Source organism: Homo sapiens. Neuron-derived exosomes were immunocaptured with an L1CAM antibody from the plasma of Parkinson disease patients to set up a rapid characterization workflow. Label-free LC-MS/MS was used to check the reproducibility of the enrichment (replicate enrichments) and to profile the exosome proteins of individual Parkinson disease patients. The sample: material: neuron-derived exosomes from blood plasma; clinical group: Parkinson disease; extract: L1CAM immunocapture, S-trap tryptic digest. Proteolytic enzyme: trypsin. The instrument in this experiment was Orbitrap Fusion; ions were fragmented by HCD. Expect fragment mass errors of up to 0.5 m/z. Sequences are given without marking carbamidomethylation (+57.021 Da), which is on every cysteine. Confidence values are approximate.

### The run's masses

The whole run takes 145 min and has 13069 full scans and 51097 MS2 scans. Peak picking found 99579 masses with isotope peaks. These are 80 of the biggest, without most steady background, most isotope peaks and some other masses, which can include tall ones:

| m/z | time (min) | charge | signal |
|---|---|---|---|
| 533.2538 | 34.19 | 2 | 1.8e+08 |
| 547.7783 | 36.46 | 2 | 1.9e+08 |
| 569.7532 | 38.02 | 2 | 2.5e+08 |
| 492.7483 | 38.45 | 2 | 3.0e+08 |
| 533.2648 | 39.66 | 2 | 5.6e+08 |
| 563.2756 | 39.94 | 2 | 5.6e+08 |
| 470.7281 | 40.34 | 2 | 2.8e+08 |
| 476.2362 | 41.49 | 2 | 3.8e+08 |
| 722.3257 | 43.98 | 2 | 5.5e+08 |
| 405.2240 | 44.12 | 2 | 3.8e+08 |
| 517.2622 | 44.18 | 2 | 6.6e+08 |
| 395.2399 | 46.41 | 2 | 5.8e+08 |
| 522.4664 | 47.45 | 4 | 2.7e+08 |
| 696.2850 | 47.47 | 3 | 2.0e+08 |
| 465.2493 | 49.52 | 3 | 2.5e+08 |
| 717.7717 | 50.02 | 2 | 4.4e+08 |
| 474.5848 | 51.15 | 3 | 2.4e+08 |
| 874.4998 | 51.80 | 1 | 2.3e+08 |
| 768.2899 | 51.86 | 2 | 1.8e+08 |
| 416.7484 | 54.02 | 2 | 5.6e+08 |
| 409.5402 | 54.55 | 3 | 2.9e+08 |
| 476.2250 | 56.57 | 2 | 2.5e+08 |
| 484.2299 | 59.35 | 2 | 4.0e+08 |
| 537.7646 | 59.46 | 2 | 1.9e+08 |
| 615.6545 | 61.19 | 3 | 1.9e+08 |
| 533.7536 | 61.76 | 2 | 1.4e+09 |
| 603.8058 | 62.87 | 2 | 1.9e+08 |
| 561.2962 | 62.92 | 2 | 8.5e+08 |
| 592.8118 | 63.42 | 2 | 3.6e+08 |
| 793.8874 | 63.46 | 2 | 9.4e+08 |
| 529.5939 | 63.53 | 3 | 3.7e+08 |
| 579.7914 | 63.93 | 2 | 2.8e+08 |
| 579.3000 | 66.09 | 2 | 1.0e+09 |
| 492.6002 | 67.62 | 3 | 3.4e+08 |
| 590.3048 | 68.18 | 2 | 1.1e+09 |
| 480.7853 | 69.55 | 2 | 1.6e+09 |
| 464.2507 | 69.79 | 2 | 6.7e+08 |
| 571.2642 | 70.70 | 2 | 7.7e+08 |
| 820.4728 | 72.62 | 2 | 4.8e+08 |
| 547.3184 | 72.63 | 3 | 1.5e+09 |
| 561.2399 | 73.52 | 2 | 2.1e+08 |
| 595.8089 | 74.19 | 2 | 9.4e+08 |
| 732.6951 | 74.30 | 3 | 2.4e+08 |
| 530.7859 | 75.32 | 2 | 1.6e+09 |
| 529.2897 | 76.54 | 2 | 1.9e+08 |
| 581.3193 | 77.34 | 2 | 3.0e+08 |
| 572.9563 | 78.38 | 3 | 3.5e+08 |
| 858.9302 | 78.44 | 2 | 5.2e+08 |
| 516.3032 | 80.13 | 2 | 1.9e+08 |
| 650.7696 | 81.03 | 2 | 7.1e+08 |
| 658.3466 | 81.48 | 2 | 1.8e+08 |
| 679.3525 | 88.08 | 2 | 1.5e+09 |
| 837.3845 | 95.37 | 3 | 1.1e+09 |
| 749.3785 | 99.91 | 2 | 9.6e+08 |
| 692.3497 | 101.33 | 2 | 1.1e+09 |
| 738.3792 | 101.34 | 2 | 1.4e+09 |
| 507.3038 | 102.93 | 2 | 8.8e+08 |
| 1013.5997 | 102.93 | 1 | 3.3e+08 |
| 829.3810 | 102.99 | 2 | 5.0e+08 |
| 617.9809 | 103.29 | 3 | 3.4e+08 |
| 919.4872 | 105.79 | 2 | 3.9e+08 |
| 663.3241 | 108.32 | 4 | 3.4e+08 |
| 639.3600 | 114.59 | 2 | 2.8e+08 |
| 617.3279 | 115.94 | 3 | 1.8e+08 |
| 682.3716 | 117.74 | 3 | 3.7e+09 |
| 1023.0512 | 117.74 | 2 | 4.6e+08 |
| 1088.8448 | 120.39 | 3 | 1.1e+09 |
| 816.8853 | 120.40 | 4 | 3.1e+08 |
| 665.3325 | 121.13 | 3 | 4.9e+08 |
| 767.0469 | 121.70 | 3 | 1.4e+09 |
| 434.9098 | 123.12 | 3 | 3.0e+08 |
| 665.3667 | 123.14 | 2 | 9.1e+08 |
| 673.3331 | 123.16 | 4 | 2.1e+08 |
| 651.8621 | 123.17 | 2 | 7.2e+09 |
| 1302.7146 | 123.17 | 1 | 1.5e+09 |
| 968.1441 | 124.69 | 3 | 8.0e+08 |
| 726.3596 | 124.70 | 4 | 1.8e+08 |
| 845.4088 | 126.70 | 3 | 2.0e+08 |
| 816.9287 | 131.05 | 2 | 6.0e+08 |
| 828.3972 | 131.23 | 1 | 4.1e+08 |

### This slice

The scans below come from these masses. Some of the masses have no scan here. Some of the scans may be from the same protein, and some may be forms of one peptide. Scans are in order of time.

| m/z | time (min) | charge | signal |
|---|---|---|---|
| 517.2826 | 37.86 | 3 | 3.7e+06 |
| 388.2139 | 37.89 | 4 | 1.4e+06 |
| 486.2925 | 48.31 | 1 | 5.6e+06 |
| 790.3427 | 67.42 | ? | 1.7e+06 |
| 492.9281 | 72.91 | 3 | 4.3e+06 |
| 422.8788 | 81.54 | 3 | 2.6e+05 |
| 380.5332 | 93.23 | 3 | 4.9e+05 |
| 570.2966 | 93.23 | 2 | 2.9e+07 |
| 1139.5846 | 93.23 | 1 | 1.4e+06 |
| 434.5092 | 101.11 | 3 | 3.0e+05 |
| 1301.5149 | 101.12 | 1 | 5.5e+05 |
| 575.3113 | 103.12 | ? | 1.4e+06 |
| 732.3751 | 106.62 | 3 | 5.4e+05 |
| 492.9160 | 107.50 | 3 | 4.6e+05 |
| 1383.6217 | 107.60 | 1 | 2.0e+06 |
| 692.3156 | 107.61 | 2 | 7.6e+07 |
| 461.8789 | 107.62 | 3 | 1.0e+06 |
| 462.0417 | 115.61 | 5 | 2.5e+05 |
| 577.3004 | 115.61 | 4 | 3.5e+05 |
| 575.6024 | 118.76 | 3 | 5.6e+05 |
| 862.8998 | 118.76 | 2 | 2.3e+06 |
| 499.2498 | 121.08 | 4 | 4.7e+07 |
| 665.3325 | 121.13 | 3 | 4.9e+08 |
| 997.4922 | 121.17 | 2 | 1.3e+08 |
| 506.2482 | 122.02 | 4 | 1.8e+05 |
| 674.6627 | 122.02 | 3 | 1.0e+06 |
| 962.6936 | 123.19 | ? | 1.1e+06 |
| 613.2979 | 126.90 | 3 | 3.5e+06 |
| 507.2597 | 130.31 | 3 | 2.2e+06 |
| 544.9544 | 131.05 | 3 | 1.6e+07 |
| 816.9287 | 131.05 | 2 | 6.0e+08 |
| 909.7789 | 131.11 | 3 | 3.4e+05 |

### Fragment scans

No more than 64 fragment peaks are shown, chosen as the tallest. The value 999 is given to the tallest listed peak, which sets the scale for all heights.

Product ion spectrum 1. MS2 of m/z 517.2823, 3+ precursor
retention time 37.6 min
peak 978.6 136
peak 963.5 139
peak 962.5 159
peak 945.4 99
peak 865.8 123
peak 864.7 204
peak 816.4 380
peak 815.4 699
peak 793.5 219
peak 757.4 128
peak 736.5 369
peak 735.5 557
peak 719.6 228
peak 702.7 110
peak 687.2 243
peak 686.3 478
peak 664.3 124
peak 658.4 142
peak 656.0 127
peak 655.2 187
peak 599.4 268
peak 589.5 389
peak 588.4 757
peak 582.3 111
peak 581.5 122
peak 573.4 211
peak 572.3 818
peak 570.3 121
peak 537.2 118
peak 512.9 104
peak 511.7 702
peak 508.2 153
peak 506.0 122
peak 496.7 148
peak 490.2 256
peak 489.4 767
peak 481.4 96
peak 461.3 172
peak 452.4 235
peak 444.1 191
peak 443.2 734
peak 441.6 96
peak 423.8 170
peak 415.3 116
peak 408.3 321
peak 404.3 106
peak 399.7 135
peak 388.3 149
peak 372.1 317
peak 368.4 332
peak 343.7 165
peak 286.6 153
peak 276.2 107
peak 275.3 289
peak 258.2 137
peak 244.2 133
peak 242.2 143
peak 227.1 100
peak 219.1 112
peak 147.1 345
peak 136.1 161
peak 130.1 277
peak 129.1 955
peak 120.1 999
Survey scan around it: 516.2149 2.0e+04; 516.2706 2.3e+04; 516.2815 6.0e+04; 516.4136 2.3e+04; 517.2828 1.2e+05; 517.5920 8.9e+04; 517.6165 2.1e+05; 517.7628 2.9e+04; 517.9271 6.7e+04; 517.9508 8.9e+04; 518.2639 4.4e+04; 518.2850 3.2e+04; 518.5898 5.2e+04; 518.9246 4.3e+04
Ions assigned:
- 147.1: y1+ +K
- 275.3: y2+ +K
- 388.3: y3+ +I
- 489.4: y4+ +T
- 588.4: y5+ +V
- 735.5: y6+ +F
- 368.4: y6++
- 978.6: y8+ +NE
- 258.2: b2+ +RT
- 372.1: b3+ +N
- 443.2: b4+ +A
- 572.3: b5+ +E
- 686.3: b6+ +N
- 343.7: b6++
- 815.4: b7+ +E
- 408.3: b7++
- 962.5: b8+ +F
- 702.7: b12++
- 415.3: a4+
- 129.1: a1+ or y1-H2O+
- 120.1: Imm-F
- 444.1: b4+ isotope
- 490.2: y4+ isotope
- 573.4: b5+ isotope
- 589.5: y5+ isotope
- 687.2: b6+ isotope
- 816.4: b7+ isotope
What it could be:
- RTNAENEFVTIKK [0.99]
Protein: Keratin, type II cytoskeletal 1 (KRT1, P04264) (or a close relative), a common contaminant

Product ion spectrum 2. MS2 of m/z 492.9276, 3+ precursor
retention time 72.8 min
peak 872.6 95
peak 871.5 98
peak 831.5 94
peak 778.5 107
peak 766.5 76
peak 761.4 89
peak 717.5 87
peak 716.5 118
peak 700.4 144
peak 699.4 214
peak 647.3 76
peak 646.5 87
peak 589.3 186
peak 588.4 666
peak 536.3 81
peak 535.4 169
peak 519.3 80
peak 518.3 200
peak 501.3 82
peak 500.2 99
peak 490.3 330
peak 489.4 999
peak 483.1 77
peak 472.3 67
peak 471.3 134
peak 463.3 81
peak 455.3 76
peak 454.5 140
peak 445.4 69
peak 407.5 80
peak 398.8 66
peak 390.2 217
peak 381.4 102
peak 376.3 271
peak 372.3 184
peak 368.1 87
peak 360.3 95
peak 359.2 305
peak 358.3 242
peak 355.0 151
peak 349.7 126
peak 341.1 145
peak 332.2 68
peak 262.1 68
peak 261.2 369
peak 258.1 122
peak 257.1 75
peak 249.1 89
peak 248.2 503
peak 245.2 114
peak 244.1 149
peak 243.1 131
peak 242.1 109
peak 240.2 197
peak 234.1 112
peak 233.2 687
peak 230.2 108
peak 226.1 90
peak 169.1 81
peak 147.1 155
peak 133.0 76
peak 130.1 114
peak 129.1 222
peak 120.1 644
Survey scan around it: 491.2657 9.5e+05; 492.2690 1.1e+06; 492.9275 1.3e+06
Ions assigned:
- 147.1: y1+ +K
- 248.2: y2+ +T
- 376.3: y3+ +Q
- 489.4: y4+ +L
- 588.4: y5+ +V
- 716.5: y6+ +Q
- 359.2: y6++
- 831.5: y7+ +N[Deamidated]
- 261.2: b2+ +FL
- 390.2: b3+ +E
- 518.3: b4+ +Q
- 761.4: b6+ +QN[Deamidated]
- 381.4: b6++
- 445.4: b7++ +Q
- 129.1: y1-H2O+
- 230.2: y2-H2O+
- 358.3: y3-H2O+
- 699.4: y6-NH3+
- 243.1: b2-H2O+
- 500.2: b4-H2O+
- 233.2: a2+
- 372.3: b6-H2O++ or b3-H2O+
- 471.3: y4-H2O+ or y8-H2O++
- 120.1: Imm-F
- 490.3: y4+ isotope
- 519.3: b4+ isotope
- 589.3: y5+ isotope
What it could be:
- FLEQQN[Deamidated]QVLQTK [0.55]
- FLEQQNQ[Deamidated]VLQTK [0.15]
- FLEQQ[Deamidated]NQVLQTK [0.10]
- FLEQ[Deamidated]QNQVLQTK [0.10]
Protein: Keratin, type II cytoskeletal 1 (KRT1, P04264) (or a close relative), a common contaminant

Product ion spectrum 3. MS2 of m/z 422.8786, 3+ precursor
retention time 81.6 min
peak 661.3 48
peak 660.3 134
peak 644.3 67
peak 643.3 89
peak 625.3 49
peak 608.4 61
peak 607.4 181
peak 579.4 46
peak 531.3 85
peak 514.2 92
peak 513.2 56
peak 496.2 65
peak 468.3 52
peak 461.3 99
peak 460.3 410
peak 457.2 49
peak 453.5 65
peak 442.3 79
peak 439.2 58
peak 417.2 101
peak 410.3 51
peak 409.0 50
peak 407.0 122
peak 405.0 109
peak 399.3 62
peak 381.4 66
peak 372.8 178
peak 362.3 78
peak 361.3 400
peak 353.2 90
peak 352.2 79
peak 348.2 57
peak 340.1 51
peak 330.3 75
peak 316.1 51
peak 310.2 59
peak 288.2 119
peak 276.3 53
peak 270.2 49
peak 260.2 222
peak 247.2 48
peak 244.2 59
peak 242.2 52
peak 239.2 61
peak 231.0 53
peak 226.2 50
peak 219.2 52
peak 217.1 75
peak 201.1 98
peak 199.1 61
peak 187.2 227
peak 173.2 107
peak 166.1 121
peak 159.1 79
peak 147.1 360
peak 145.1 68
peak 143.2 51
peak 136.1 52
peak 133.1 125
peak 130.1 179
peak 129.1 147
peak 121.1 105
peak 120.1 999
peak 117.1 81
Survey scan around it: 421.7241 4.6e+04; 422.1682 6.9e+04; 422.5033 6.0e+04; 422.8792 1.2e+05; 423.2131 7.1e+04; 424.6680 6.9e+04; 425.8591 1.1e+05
Ions assigned:
- 147.1: y1+ +K
- 260.2: y2+ +I
- 361.3: y3+ +T
- 460.3: y4+ +V
- 607.4: y5+ +F
- 217.1: b2+ +TN[Deamidated]
- 288.2: b3+ +A
- 417.2: b4+ +E
- 531.3: b5+ +N
- 660.3: b6+ +E
- 129.1: y1-H2O+
- 130.1: y1-NH3+
- 242.2: y2-H2O+
- 442.3: y4-H2O+
- 270.2: b3-H2O+
- 513.2: b5-H2O+
- 514.2: b5-NH3+
- 643.3: b6-NH3+
- 120.1: Imm-F
- 362.3: y3+ isotope
- 461.3: y4+ isotope
- 608.4: y5+ isotope
- 661.3: b6+ isotope
What it could be:
- TN[Deamidated]AENEFVTIK [0.98]
Protein: Keratin, type II cytoskeletal 1 (KRT1, P04264) (or a close relative), a common contaminant

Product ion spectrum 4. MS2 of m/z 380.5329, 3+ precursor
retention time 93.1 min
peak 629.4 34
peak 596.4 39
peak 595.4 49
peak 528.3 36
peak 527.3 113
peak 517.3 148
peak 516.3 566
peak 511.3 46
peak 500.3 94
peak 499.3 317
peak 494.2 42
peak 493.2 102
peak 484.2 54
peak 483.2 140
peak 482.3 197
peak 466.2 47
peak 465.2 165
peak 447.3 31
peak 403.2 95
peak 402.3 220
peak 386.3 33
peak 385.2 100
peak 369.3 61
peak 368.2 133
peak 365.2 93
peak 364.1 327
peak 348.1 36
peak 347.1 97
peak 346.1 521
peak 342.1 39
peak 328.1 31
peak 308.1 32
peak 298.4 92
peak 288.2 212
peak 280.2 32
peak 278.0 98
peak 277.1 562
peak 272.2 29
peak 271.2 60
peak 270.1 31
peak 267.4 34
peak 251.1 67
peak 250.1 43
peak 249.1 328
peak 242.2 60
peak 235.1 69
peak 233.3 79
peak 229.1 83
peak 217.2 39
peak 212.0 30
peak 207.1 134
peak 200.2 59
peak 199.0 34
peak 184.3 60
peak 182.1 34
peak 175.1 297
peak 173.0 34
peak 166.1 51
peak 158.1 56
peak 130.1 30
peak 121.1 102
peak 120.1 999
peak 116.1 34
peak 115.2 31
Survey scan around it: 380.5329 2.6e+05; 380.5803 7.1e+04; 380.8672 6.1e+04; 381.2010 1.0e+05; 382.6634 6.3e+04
Ions assigned:
- 175.1: y1+ +R
- 288.2: y2+ +L
- 402.3: y3+ +N
- 516.3: y4+ +N
- 629.4: y5+ +I
- 277.1: b2+ +FE
- 364.1: b3+ +S
- 511.3: b4+ +F
- 158.1: y1-NH3+
- 271.2: y2-NH3+
- 385.2: y3-NH3+
- 346.1: b3-H2O+
- 493.2: b4-H2O+
- 249.1: a2+
- 120.1: Imm-F
- 365.2: b3+ isotope
- 386.3: y3-NH3+ isotope
- 494.2: b4-H2O+ isotope
- 517.3: y4+ isotope
What it could be:
- FESFINNLR [0.99]
Protein: Keratin, type II cytoskeletal 1 (KRT1, P04264) (or a close relative), a common contaminant

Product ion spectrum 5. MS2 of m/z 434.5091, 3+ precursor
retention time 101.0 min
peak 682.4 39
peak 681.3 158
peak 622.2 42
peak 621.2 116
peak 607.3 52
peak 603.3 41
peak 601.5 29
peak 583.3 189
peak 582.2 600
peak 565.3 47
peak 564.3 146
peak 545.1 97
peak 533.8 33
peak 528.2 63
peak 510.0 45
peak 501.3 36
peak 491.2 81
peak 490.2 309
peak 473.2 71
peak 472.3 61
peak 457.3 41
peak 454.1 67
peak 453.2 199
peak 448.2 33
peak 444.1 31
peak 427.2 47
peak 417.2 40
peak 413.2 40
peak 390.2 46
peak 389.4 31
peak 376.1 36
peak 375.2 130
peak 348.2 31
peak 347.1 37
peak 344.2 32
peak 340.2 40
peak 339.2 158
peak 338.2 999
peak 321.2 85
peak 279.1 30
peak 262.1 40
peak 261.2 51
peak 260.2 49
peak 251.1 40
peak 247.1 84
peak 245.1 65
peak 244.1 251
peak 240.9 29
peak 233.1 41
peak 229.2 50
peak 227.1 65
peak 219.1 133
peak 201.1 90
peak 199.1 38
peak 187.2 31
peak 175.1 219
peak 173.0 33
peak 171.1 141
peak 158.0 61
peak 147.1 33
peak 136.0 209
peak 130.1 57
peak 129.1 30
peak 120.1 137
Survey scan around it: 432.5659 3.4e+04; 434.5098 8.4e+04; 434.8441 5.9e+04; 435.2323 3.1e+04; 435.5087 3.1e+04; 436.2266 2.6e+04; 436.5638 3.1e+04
Ions assigned:
- 175.1: y1+ +R
- 338.2: y2+ +Y
- 453.2: y3+ +D
- 582.2: y4+ +E
- 681.3: y5+ +V
- 528.2: y8++ +QDM
- 247.1: b2+ +N[Deamidated]M
- 375.2: b3+ +Q
- 490.2: b4+ +D
- 621.2: b5+ +M
- 321.2: y2-NH3+
- 473.2: b4-NH3+
- 219.1: a2+
- 347.1: a3+
- 564.3: b9++ or y4-H2O+
- 136.0: Imm-Y
- 376.1: b3+ isotope
- 454.1: y3+ isotope
- 491.2: b4+ isotope
- 583.3: y4+ isotope
- 622.2: b5+ isotope
- 682.4: y5+ isotope
What it could be:
- N[Deamidated]MQDMVEDYR [0.98]
Protein: Keratin, type II cytoskeletal 1 (KRT1, P04264) (or a close relative), a common contaminant

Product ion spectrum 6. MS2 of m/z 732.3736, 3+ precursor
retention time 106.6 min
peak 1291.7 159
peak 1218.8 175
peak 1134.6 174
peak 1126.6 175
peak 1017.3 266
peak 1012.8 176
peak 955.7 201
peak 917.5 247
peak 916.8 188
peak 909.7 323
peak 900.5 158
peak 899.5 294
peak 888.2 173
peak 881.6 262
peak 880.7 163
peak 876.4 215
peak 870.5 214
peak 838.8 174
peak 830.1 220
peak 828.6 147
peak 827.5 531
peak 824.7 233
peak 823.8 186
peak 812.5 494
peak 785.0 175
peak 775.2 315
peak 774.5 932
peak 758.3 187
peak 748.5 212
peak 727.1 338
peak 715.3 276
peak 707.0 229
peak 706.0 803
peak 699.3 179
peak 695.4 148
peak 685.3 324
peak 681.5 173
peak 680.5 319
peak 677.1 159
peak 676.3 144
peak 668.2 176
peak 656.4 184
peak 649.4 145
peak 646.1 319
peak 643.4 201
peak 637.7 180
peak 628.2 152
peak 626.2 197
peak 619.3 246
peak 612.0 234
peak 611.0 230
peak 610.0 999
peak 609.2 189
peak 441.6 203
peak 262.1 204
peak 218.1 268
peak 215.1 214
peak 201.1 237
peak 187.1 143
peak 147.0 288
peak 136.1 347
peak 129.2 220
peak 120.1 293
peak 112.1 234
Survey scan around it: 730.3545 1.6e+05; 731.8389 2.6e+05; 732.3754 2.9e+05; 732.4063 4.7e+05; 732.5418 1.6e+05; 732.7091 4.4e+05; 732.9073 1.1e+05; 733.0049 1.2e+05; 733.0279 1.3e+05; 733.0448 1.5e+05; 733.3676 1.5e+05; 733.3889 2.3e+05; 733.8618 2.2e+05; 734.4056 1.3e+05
Ions assigned:
- 147.0: y1+ +K
- 262.1: y2+ +D
- 609.2: y5+ +SFI
- 680.5: y6+ +A
- 827.5: y7+ +F
- 955.7: y16++
- 637.7: y16+++
- 656.4: b5+
- 812.5: b6+ +K[Formyl]
- 899.5: b7+ +S
- 1126.6: b9+ +LN
- 685.3: b11++ +NQ
- 758.3: b12++ +F
- 129.2: y1-H2O+
- 881.6: b7-H2O+
- 612.0: b10-H2O++
- 785.0: b13-H2O++
- 120.1: Imm-F
- 681.5: y6+ isotope
- 828.6: y7+ isotope
- 900.5: b7+ isotope
What it could be:
- EREQIK[Formyl]SLNNQFASFIDK [0.85]
- anything else [0.15]
Protein: Keratin, type II cytoskeletal 1 (KRT1, P04264) (or a close relative), a common contaminant

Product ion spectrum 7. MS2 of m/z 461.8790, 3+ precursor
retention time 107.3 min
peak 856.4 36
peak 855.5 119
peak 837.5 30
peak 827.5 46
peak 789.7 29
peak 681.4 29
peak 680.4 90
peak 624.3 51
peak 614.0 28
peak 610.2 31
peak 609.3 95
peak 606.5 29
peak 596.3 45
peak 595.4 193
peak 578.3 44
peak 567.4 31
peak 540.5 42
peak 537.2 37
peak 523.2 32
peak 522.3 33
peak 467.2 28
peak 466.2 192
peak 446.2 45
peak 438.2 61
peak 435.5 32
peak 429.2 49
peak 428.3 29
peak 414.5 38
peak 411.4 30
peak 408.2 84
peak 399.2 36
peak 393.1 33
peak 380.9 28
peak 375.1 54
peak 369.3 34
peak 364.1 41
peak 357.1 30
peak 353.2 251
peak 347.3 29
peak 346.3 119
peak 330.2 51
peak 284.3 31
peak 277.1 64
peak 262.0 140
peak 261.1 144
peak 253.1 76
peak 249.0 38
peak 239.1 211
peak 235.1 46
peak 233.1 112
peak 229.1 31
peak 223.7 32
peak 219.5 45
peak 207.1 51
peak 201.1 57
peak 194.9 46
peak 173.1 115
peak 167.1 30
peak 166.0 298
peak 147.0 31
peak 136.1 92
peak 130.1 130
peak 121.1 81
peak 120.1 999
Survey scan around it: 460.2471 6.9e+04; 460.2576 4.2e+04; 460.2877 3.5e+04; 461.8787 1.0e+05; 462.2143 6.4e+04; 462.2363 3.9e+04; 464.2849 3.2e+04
Ions assigned:
- 166.0: y1+ +F
- 253.1: y2+ +S
- 239.1: b2+ +TH
- 353.2: b3+ +N
- 466.2: b4+ +L
- 595.4: b5+ +E
- 855.5: b7+ +PY
- 428.3: b7++
- 235.1: y2-H2O+
- 364.1: y3-H2O+
- 120.1: Imm-F
- 136.1: Imm-Y
- 467.2: b4+ isotope
- 596.3: b5+ isotope
- 856.4: b7+ isotope
What it could be:
- THNLEPYFESF [0.99]
Protein: Keratin, type II cytoskeletal 1 (KRT1, P04264) (or a close relative), a common contaminant

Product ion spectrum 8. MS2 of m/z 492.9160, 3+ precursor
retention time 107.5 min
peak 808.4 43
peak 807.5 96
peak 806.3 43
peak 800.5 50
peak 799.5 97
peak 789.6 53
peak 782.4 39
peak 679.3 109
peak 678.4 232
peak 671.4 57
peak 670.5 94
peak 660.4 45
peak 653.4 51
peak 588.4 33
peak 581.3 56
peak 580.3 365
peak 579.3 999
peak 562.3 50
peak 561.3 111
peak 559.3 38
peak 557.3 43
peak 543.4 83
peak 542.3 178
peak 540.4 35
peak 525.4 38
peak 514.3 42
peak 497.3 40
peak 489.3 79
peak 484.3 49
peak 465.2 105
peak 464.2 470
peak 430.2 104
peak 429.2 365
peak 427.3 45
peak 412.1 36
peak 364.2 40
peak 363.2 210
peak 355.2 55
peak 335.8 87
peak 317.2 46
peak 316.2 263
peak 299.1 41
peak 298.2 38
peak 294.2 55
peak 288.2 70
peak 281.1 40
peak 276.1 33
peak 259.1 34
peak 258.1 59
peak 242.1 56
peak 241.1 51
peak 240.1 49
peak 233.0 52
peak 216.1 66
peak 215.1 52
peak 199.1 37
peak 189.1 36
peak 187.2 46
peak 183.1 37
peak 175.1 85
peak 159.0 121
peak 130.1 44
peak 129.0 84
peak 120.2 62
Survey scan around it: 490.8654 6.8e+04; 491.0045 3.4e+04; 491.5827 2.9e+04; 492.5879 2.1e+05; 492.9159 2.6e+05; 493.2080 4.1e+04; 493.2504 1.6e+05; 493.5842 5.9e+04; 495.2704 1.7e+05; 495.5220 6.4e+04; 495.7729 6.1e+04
Ions assigned:
- 175.1: y1+ +R
- 276.1: y2+ +T
- 363.2: y3+ +S
- 464.2: y4+ +T
- 579.3: y5+ +D
- 678.4: y6+ +V
- 807.5: y7+ +Q[Deamidated]
- 316.2: b2+ +WE
- 429.2: b3+ +L
- 542.3: b4+ +L
- 670.5: b5+ +Q
- 335.8: b5++
- 799.5: b6+ +Q[Deamidated]
- 258.1: y2-H2O+
- 561.3: y5-H2O+
- 298.2: b2-H2O+
- 288.2: a2+
- 364.2: y3+ isotope
- 430.2: b3+ isotope
- 465.2: y4+ isotope
- 543.4: b4+ isotope
- 580.3: y5+ isotope
- 679.3: y6+ isotope
- 800.5: b6+ isotope
- 808.4: y7+ isotope
What it could be:
- WELLQQ[Deamidated]VDTSTR [0.60]
- WELLQ[Deamidated]QVDTSTR [0.35]
Protein: Keratin, type II cytoskeletal 1 (KRT1, P04264) (or a close relative), a common contaminant

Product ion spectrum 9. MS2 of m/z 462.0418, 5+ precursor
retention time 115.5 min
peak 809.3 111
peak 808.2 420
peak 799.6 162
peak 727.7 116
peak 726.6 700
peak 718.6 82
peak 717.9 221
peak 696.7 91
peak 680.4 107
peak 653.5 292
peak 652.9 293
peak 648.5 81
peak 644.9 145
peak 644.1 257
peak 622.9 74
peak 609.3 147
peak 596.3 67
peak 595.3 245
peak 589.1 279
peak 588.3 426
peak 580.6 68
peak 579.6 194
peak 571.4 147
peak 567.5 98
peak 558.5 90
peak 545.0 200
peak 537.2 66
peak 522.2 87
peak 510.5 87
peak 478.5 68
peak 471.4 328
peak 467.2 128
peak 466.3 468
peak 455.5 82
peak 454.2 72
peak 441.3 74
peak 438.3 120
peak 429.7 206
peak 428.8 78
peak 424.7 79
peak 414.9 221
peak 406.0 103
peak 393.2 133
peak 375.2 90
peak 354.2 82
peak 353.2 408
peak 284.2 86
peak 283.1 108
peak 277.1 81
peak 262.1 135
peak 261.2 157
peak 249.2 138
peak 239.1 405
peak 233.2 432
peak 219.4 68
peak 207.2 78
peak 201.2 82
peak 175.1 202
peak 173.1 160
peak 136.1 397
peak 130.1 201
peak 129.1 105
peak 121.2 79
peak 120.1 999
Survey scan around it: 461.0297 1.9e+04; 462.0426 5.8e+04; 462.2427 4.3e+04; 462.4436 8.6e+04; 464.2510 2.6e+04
Relative to scan 7, this peptide measures about 922.56 Da heavier. Recurring here: scan 7's b2+, b3+, b4+ and b5+.
Ions assigned:
- 175.1: y1+ +R
- 414.9: y6++
- 471.4: y7++ +I
- 545.0: y8++ +F
- 588.3: y9++ +S
- 652.9: y10++ +E
- 726.6: y11++ +F
- 808.2: y12++ +Y
- 239.1: b2+ +TH
- 353.2: b3+ +N
- 466.3: b4+ +L
- 595.3: b5+ +E
- 120.1: Imm-F
- 136.1: Imm-Y
- 354.2: b3+ isotope
- 467.2: b4+ isotope
- 596.3: b5+ isotope
What it could be:
- THNLEPYFESFINNLRRR [0.99]
Protein: Keratin, type II cytoskeletal 1 (KRT1, P04264) (or a close relative), a common contaminant

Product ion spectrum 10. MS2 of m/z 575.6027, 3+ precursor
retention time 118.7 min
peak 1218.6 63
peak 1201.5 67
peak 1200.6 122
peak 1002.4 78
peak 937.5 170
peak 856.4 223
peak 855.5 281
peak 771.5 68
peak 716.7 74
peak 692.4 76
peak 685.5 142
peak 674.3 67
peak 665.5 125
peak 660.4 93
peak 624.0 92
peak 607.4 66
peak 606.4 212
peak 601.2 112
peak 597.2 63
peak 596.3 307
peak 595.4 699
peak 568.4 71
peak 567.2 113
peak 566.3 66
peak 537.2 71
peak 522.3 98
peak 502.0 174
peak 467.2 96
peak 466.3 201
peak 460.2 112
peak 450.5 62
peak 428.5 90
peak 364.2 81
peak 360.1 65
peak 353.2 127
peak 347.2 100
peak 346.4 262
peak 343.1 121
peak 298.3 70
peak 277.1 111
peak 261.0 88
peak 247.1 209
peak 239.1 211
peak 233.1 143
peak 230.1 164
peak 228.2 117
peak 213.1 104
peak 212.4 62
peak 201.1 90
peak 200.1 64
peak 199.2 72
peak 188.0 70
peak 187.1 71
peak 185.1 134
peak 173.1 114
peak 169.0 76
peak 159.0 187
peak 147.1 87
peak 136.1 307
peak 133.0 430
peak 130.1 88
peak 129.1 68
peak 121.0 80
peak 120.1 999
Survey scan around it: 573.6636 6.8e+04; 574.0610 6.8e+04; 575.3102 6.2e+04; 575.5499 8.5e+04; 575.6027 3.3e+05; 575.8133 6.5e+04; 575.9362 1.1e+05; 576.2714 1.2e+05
Against scan 7, this peptide measures about 341.17 Da heavier. Shared peaks include scan 7's b2+, b3+, b4+, b5+, b7+ and b7++.
Ions assigned:
- 133.0: y1+ +N
- 247.1: y2+ +N
- 360.1: y3+ +I
- 239.1: b2+ +TH
- 353.2: b3+ +N
- 466.3: b4+ +L
- 595.4: b5+ +E
- 298.3: b5++
- 692.4: b6+ +P
- 855.5: b7+ +Y
- 428.5: b7++
- 1002.4: b8+ +F
- 502.0: b8++
- 566.3: b9++ +E
- 1218.6: b10+ +S
- 230.1: y2-NH3+
- 343.1: y3-NH3+
- 1200.6: b10-H2O+
- 120.1: Imm-F
- 136.1: Imm-Y
- 596.3: b5+ isotope
What it could be:
- THNLEPYFESFINN [0.99]
Protein: Keratin, type II cytoskeletal 1 (KRT1, P04264) (or a close relative), a common contaminant

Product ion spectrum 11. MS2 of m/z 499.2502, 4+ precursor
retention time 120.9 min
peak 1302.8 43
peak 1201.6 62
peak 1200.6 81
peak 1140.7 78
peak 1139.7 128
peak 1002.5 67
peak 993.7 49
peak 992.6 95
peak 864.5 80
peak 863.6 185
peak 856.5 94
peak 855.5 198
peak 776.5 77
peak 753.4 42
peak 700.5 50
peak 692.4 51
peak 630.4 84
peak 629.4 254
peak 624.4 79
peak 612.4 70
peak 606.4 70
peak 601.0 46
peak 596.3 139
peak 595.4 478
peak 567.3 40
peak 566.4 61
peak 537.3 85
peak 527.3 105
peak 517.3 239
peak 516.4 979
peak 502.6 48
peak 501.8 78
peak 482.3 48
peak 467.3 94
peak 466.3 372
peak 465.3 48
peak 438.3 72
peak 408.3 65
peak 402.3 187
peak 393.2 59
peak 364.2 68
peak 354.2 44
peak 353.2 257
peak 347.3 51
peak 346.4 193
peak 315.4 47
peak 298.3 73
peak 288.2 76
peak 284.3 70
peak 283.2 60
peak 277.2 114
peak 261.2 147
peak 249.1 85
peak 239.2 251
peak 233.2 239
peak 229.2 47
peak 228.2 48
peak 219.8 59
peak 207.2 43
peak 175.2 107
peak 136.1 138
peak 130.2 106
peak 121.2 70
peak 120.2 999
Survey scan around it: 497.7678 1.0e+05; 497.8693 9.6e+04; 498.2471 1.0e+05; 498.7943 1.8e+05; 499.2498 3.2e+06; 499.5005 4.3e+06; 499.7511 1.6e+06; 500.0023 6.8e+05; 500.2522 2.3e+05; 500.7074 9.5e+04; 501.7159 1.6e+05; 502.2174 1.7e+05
Against scan 10, the neutral mass is about 269.19 Da heavier. Recurring here: scan 10's b4+, b5+, b5++, b6+, b7+, b8+, b8++ and b9++. Shifted by that mass: scan 10's y1+ to 402.3 (y3+ here), y2+ to 516.4 (y4+ here), y3+ to 629.4 (y5+ here).
Ions assigned:
- 175.2: y1+ +R
- 288.2: y2+ +L
- 402.3: y3+ +N
- 516.4: y4+ +N
- 629.4: y5+ +I
- 315.4: y5++
- 776.5: y6+ +F
- 863.6: y7+ +S
- 992.6: y8+ +E
- 1139.7: y9+ +F
- 1302.8: y10+ +Y
- 700.5: y11++ +P
- 239.2: b2+ +TH
- 353.2: b3+ +N
- 466.3: b4+ +L
- 595.4: b5+ +E
- 298.3: b5++
- 692.4: b6+ +P
- 855.5: b7+ +Y
- 1002.5: b8+ +F
- 501.8: b8++
- 566.4: b9++ +E
- 612.4: y5-NH3+
- 1200.6: b10-H2O+
- 601.0: b10-H2O++
- 438.3: a4+
- 120.2: Imm-F
- 136.1: Imm-Y
- 354.2: b3+ isotope
- 467.3: b4+ isotope
- 517.3: y4+ isotope
- 596.3: b5+ isotope
- 630.4: y5+ isotope
- 856.5: b7+ isotope
- 864.5: y7+ isotope
- 993.7: y8+ isotope
- 1140.7: y9+ isotope
What it could be:
- THNLEPYFESFINNLR [0.99]
Protein: Keratin, type II cytoskeletal 1 (KRT1, P04264) (or a close relative), a common contaminant

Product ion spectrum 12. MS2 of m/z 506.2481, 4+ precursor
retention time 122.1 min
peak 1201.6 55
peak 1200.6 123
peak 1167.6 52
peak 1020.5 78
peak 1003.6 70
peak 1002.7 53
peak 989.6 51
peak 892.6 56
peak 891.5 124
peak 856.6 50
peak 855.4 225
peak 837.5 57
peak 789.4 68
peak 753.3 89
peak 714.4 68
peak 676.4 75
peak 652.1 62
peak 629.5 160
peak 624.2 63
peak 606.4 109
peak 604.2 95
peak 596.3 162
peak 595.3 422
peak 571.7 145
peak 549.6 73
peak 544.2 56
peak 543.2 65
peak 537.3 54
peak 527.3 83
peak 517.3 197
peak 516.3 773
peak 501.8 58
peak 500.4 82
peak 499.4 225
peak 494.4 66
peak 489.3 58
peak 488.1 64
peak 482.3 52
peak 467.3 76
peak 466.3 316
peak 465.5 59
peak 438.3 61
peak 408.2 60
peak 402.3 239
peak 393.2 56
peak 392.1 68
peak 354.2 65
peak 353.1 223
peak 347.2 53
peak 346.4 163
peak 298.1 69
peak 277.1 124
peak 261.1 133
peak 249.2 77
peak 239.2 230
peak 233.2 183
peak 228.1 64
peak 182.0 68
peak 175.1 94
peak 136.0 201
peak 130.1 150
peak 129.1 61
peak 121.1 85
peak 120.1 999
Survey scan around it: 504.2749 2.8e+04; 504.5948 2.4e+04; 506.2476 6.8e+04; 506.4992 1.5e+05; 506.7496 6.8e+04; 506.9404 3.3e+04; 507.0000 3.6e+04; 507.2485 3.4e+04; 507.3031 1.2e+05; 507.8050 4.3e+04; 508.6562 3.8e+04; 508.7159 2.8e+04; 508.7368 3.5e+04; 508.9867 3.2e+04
Relative to scan 11, this peptide measures about 27.99 Da heavier. Recurring here: scan 11's b3+, b4+, b5+, b7+, y1+, y3+, y4+ and y5+. Shifted by that mass, divided by the ion's charge: scan 11's y7+ to 891.5, y8+ to 1020.5, y9+ to 1167.6, y11++ to 714.4.
Ions assigned:
- 175.1: y1+ +R
- 402.3: y3+ +NL
- 516.3: y4+ +N
- 629.5: y5+ +I
- 891.5: y7+ +S[Formyl]F
- 1020.5: y8+ +E
- 1167.6: y9+ +F
- 714.4: y11++ +PY
- 239.2: b2+ +TH
- 353.1: b3+ +N
- 466.3: b4+ +L
- 595.3: b5+ +E
- 855.4: b7+ +PY
- 499.4: y4-NH3+
- 837.5: b7-H2O+
- 438.3: a4+
- 120.1: Imm-F
- 136.0: Imm-Y
- 354.2: b3+ isotope
- 467.3: b4+ isotope
- 500.4: y4-NH3+ isotope
- 517.3: y4+ isotope
- 596.3: b5+ isotope
- 856.6: b7+ isotope
What it could be:
- THNLEPYFES[Formyl]FINNLR [0.85]
- anything else [0.15]
Protein: Keratin, type II cytoskeletal 1 (KRT1, P04264) (or a close relative), a common contaminant

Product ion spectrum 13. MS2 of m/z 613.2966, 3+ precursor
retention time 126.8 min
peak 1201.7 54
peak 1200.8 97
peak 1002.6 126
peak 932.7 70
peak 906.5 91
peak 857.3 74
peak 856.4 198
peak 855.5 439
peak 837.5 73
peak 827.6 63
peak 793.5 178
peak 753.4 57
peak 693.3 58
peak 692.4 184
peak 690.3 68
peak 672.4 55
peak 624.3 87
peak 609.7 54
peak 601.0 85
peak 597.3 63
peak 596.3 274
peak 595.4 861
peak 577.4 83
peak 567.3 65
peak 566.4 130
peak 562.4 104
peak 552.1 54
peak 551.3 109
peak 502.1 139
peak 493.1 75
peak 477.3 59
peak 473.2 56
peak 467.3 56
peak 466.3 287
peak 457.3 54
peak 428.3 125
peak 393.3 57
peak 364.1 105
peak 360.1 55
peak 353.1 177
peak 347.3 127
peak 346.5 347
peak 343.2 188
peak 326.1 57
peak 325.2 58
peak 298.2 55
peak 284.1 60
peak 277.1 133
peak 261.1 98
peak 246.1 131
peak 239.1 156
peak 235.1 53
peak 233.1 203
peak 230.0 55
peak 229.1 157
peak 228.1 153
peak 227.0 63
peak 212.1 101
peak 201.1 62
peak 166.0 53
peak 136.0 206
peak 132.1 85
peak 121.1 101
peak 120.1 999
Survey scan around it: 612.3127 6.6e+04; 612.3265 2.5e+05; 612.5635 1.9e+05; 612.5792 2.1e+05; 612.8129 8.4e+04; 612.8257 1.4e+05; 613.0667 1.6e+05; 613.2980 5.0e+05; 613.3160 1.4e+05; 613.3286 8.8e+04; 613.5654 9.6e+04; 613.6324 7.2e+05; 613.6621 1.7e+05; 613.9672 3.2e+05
Compared with scan 10, this peptide measures about 113.08 Da heavier. Recurring here: that scan's b5+, b5++, b6+, b7+, b7++, b8+, b8++ and b9++. Moved by the same mass: scan 10's y1+ to 246.1 (y2+ here), y2+ to 360.1 (y3+ here).
Ions assigned:
- 132.1: y1+ +L
- 246.1: y2+ +N
- 360.1: y3+ +N
- 239.1: b2+ +TH
- 353.1: b3+ +N
- 466.3: b4+ +L
- 595.4: b5+ +E
- 298.2: b5++
- 692.4: b6+ +P
- 346.5: b6++
- 855.5: b7+ +Y
- 428.3: b7++
- 1002.6: b8+ +F
- 502.1: b8++
- 566.4: b9++ +E
- 229.1: y2-NH3+
- 343.2: y3-NH3+
- 690.3: y6-NH3+
- 577.4: b5-H2O+
- 837.5: b7-H2O+
- 601.0: b10-H2O++
- 325.2: a3+
- 120.1: Imm-F
- 136.0: Imm-Y
- 467.3: b4+ isotope
- 596.3: b5+ isotope
- 693.3: b6+ isotope
- 856.4: b7+ isotope
What it could be:
- THNLEPYFESFINNL [0.99]
Protein: Keratin, type II cytoskeletal 1 (KRT1, P04264) (or a close relative), a common contaminant

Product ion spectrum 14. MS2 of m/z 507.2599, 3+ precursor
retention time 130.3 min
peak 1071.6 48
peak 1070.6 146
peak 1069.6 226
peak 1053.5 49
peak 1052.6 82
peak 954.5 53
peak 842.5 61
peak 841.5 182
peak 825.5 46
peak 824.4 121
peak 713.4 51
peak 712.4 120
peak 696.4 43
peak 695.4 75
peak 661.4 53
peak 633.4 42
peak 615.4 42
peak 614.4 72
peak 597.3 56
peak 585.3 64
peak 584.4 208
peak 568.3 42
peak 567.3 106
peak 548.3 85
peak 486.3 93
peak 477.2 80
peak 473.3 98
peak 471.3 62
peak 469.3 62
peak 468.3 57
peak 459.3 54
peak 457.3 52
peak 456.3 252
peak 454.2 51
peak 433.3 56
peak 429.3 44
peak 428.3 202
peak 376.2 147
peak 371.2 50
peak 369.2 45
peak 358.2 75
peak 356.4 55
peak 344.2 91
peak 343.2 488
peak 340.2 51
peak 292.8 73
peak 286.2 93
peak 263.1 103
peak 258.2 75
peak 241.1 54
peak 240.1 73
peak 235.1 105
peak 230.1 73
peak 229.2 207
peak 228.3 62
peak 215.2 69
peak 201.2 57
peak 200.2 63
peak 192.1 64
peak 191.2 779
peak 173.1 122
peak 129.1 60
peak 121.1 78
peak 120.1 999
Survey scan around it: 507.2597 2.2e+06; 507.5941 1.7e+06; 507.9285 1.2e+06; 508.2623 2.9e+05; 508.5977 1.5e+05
Ions assigned:
- 191.2: y2+ +TA
- 229.2: b2+ +LD
- 343.2: b3+ +N
- 456.3: b4+ +L
- 584.4: b5+ +Q
- 712.4: b6+ +Q
- 841.5: b7+ +E
- 954.5: b8+ +I
- 1069.6: b9+ +D
- 173.1: y2-H2O+
- 286.2: y3-H2O+
- 433.3: y4-H2O+
- 548.3: y5-H2O+
- 661.4: y6-H2O+
- 567.3: b5-NH3+
- 824.4: b7-NH3+
- 1052.6: b9-NH3+
- 428.3: a4+
- 120.1: Imm-F
- 457.3: b4+ isotope
- 568.3: b5-NH3+ isotope
- 585.3: b5+ isotope
- 713.4: b6+ isotope
- 825.5: b7-NH3+ isotope
- 842.5: b7+ isotope
- 1053.5: b9-NH3+ isotope
- 1070.6: b9+ isotope
What it could be:
- LDNLQQEIDFLTA [0.99]
Protein: Keratin, type II cytoskeletal 1 (KRT1, P04264) (or a close relative), a common contaminant

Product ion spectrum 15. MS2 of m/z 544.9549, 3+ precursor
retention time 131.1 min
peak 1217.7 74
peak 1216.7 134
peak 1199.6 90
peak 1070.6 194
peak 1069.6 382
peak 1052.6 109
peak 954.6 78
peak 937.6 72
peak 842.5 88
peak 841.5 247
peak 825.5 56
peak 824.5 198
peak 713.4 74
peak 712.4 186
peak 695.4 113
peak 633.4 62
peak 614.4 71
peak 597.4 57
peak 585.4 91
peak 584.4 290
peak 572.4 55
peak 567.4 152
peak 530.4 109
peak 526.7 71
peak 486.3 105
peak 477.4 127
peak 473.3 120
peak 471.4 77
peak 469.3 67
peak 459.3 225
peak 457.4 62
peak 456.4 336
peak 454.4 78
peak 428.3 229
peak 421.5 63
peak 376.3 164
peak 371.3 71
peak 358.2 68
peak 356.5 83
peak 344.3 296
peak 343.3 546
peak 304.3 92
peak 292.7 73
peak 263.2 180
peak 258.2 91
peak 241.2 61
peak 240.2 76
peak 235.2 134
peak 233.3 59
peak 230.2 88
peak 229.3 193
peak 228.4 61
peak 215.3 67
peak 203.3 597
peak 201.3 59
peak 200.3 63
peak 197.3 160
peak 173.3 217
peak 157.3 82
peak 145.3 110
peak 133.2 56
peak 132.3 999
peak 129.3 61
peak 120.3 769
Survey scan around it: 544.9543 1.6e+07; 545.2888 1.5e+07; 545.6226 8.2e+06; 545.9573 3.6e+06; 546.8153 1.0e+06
Relative to scan 14, this peptide measures about 113.09 Da heavier. Recurring here: that scan's b2+, b3+, b4+, b5+, b6+, b7+, b8+ and b9+. Shifted by that mass: scan 14's y2+ to 304.3 (y3+ here).
Ions assigned:
- 132.3: y1+ +L
- 203.3: y2+ +A
- 304.3: y3+ +T
- 229.3: b2+ +LD
- 343.3: b3+ +N
- 456.4: b4+ +L
- 584.4: b5+ +Q
- 712.4: b6+ +Q
- 841.5: b7+ +E
- 421.5: b7++
- 954.6: b8+ +I
- 1069.6: b9+ +D
- 1216.7: b10+ +F
- 567.4: b5-NH3+
- 695.4: b6-NH3+
- 824.5: b7-NH3+
- 937.6: b8-NH3+
- 1052.6: b9-NH3+
- 1199.6: b10-NH3+
- 428.3: a4+
- 120.3: Imm-F
- 457.4: b4+ isotope
- 585.4: b5+ isotope
- 713.4: b6+ isotope
- 825.5: b7-NH3+ isotope
- 842.5: b7+ isotope
- 1070.6: b9+ isotope
- 1217.7: b10+ isotope
What it could be:
- LDNLQQEIDFLTAL [0.99]
Protein: Keratin, type II cytoskeletal 1 (KRT1, P04264) (or a close relative), a common contaminant

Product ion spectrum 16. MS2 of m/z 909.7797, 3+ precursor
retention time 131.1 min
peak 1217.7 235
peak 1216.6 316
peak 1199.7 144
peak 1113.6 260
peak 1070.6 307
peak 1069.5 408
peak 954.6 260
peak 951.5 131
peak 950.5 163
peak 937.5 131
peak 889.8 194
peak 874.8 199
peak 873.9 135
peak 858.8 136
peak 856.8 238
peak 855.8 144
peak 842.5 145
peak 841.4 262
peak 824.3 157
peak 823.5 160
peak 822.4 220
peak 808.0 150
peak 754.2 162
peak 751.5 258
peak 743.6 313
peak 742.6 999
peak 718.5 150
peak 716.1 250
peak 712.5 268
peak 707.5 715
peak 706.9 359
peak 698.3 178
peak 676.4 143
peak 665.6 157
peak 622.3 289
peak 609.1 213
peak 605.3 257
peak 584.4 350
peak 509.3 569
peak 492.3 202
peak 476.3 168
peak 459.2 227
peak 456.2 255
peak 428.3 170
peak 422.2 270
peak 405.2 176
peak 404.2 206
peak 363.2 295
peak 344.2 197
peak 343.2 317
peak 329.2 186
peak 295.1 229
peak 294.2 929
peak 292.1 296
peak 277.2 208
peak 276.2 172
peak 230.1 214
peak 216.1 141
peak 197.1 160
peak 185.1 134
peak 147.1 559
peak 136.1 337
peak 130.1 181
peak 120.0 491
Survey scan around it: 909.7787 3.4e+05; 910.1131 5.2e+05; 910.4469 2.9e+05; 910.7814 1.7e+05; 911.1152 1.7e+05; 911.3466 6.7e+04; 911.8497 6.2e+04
Compared with scan 15, this peptide measures about 1094.47 Da heavier. Shared peaks include scan 15's b3+, b4+, b5+, b6+, b7+, b8+, b9+ and b10+.
Ions assigned:
- 147.1: y1+ +Q
- 294.2: y2+ +M[Oxidation]
- 422.2: y3+ +Q
- 509.3: y4+ +S
- 622.3: y5+ +L
- 822.4: y7+ +AE
- 950.5: y8+ +Q
- 1113.6: y9+ +Y
- 343.2: b3+ +LDN
- 456.2: b4+ +L
- 584.4: b5+ +Q
- 712.5: b6+ +Q
- 841.4: b7+ +E
- 954.6: b8+ +I
- 1069.5: b9+ +D
- 1216.6: b10+ +F
- 665.6: b11++ +L
- 716.1: b12++ +T
- 808.0: b14++ +AL
- 889.8: b15++ +Y
- 130.1: y1-NH3+
- 276.2: y2-H2O+
- 404.2: y3-H2O+
- 492.3: y4-NH3+
- 605.3: y5-NH3+
- 937.5: b8-NH3+
- 706.9: b12-H2O++
- 742.6: b13-H2O++
- 428.3: a4+
- 751.5: b13++ or y6+
- 120.0: Imm-F
- 136.1: Imm-Y
- 842.5: b7+ isotope
- 1070.6: b9+ isotope
What it could be:
- LDNLQQEIDFLTALYQAELSQM[Oxidation]Q [0.99]
Protein: Keratin, type II cytoskeletal 1 (KRT1, P04264) (or a close relative), a common contaminant

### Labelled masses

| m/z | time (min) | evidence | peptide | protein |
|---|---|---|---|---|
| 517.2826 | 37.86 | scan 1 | RTNAENEFVTIKK | KRT1 (or a close relative), a contaminant |
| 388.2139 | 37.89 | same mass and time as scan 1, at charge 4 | RTNAENEFVTIKK | KRT1 (or a close relative), a contaminant |
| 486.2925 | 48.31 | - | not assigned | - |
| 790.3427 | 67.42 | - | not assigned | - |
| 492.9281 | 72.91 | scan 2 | FLEQQN[Deamidated]QVLQTK (site uncertain) | KRT1 (or a close relative), a contaminant |
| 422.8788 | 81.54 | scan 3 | TN[Deamidated]AENEFVTIK | KRT1 (or a close relative), a contaminant |
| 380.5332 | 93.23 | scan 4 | FESFINNLR | KRT1 (or a close relative), a contaminant |
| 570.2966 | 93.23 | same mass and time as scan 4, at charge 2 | FESFINNLR | KRT1 (or a close relative), a contaminant |
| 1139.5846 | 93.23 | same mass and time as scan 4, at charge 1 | FESFINNLR | KRT1 (or a close relative), a contaminant |
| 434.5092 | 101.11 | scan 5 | N[Deamidated]MQDMVEDYR | KRT1 (or a close relative), a contaminant |
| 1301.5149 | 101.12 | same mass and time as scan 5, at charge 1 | N[Deamidated]MQDMVEDYR | KRT1 (or a close relative), a contaminant |
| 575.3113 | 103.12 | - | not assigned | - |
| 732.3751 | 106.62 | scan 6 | EREQIK[Formyl]SLNNQFASFIDK | KRT1 (or a close relative), a contaminant |
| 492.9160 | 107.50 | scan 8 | WELLQQ[Deamidated]VDTSTR (site uncertain) | KRT1 (or a close relative), a contaminant |
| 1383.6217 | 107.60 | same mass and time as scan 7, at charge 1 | THNLEPYFESF | KRT1 (or a close relative), a contaminant |
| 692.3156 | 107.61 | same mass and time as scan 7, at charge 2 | THNLEPYFESF | KRT1 (or a close relative), a contaminant |
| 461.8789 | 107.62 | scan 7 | THNLEPYFESF | KRT1 (or a close relative), a contaminant |
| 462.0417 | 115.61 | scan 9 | THNLEPYFESFINNLRRR | KRT1 (or a close relative), a contaminant |
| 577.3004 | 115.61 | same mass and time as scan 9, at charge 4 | THNLEPYFESFINNLRRR | KRT1 (or a close relative), a contaminant |
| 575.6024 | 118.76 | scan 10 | THNLEPYFESFINN | KRT1 (or a close relative), a contaminant |
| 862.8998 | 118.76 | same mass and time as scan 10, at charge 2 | THNLEPYFESFINN | KRT1 (or a close relative), a contaminant |
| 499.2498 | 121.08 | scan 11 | THNLEPYFESFINNLR | KRT1 (or a close relative), a contaminant |
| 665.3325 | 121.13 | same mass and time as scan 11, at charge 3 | THNLEPYFESFINNLR | KRT1 (or a close relative), a contaminant |
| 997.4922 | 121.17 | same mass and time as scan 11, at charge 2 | THNLEPYFESFINNLR | KRT1 (or a close relative), a contaminant |
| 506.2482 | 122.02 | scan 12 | THNLEPYFES[Formyl]FINNLR | KRT1 (or a close relative), a contaminant |
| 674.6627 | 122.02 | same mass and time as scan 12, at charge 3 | THNLEPYFES[Formyl]FINNLR | KRT1 (or a close relative), a contaminant |
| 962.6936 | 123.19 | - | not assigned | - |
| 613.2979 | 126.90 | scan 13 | THNLEPYFESFINNL | KRT1 (or a close relative), a contaminant |
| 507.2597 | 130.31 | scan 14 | LDNLQQEIDFLTA | KRT1 (or a close relative), a contaminant |
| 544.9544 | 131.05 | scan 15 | LDNLQQEIDFLTAL | KRT1 (or a close relative), a contaminant |
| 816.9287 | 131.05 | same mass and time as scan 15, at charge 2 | LDNLQQEIDFLTAL | KRT1 (or a close relative), a contaminant |
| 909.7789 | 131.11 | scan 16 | LDNLQQEIDFLTALYQAELSQM[Oxidation]Q | KRT1 (or a close relative), a contaminant |

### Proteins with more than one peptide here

- Scans 1, 2, 3, 4, 5, 6, 7, 8, 9, 10, 11, 12, 13, 14, 15 and 16: 15 peptides of Keratin, type II cytoskeletal 1 (KRT1, P04264), a common contaminant. These scans cover residues 180-197, 200-241, 258-267, 277-289 and 305-327 of its 644 residues. 1 of the peptides could also come from a close relative.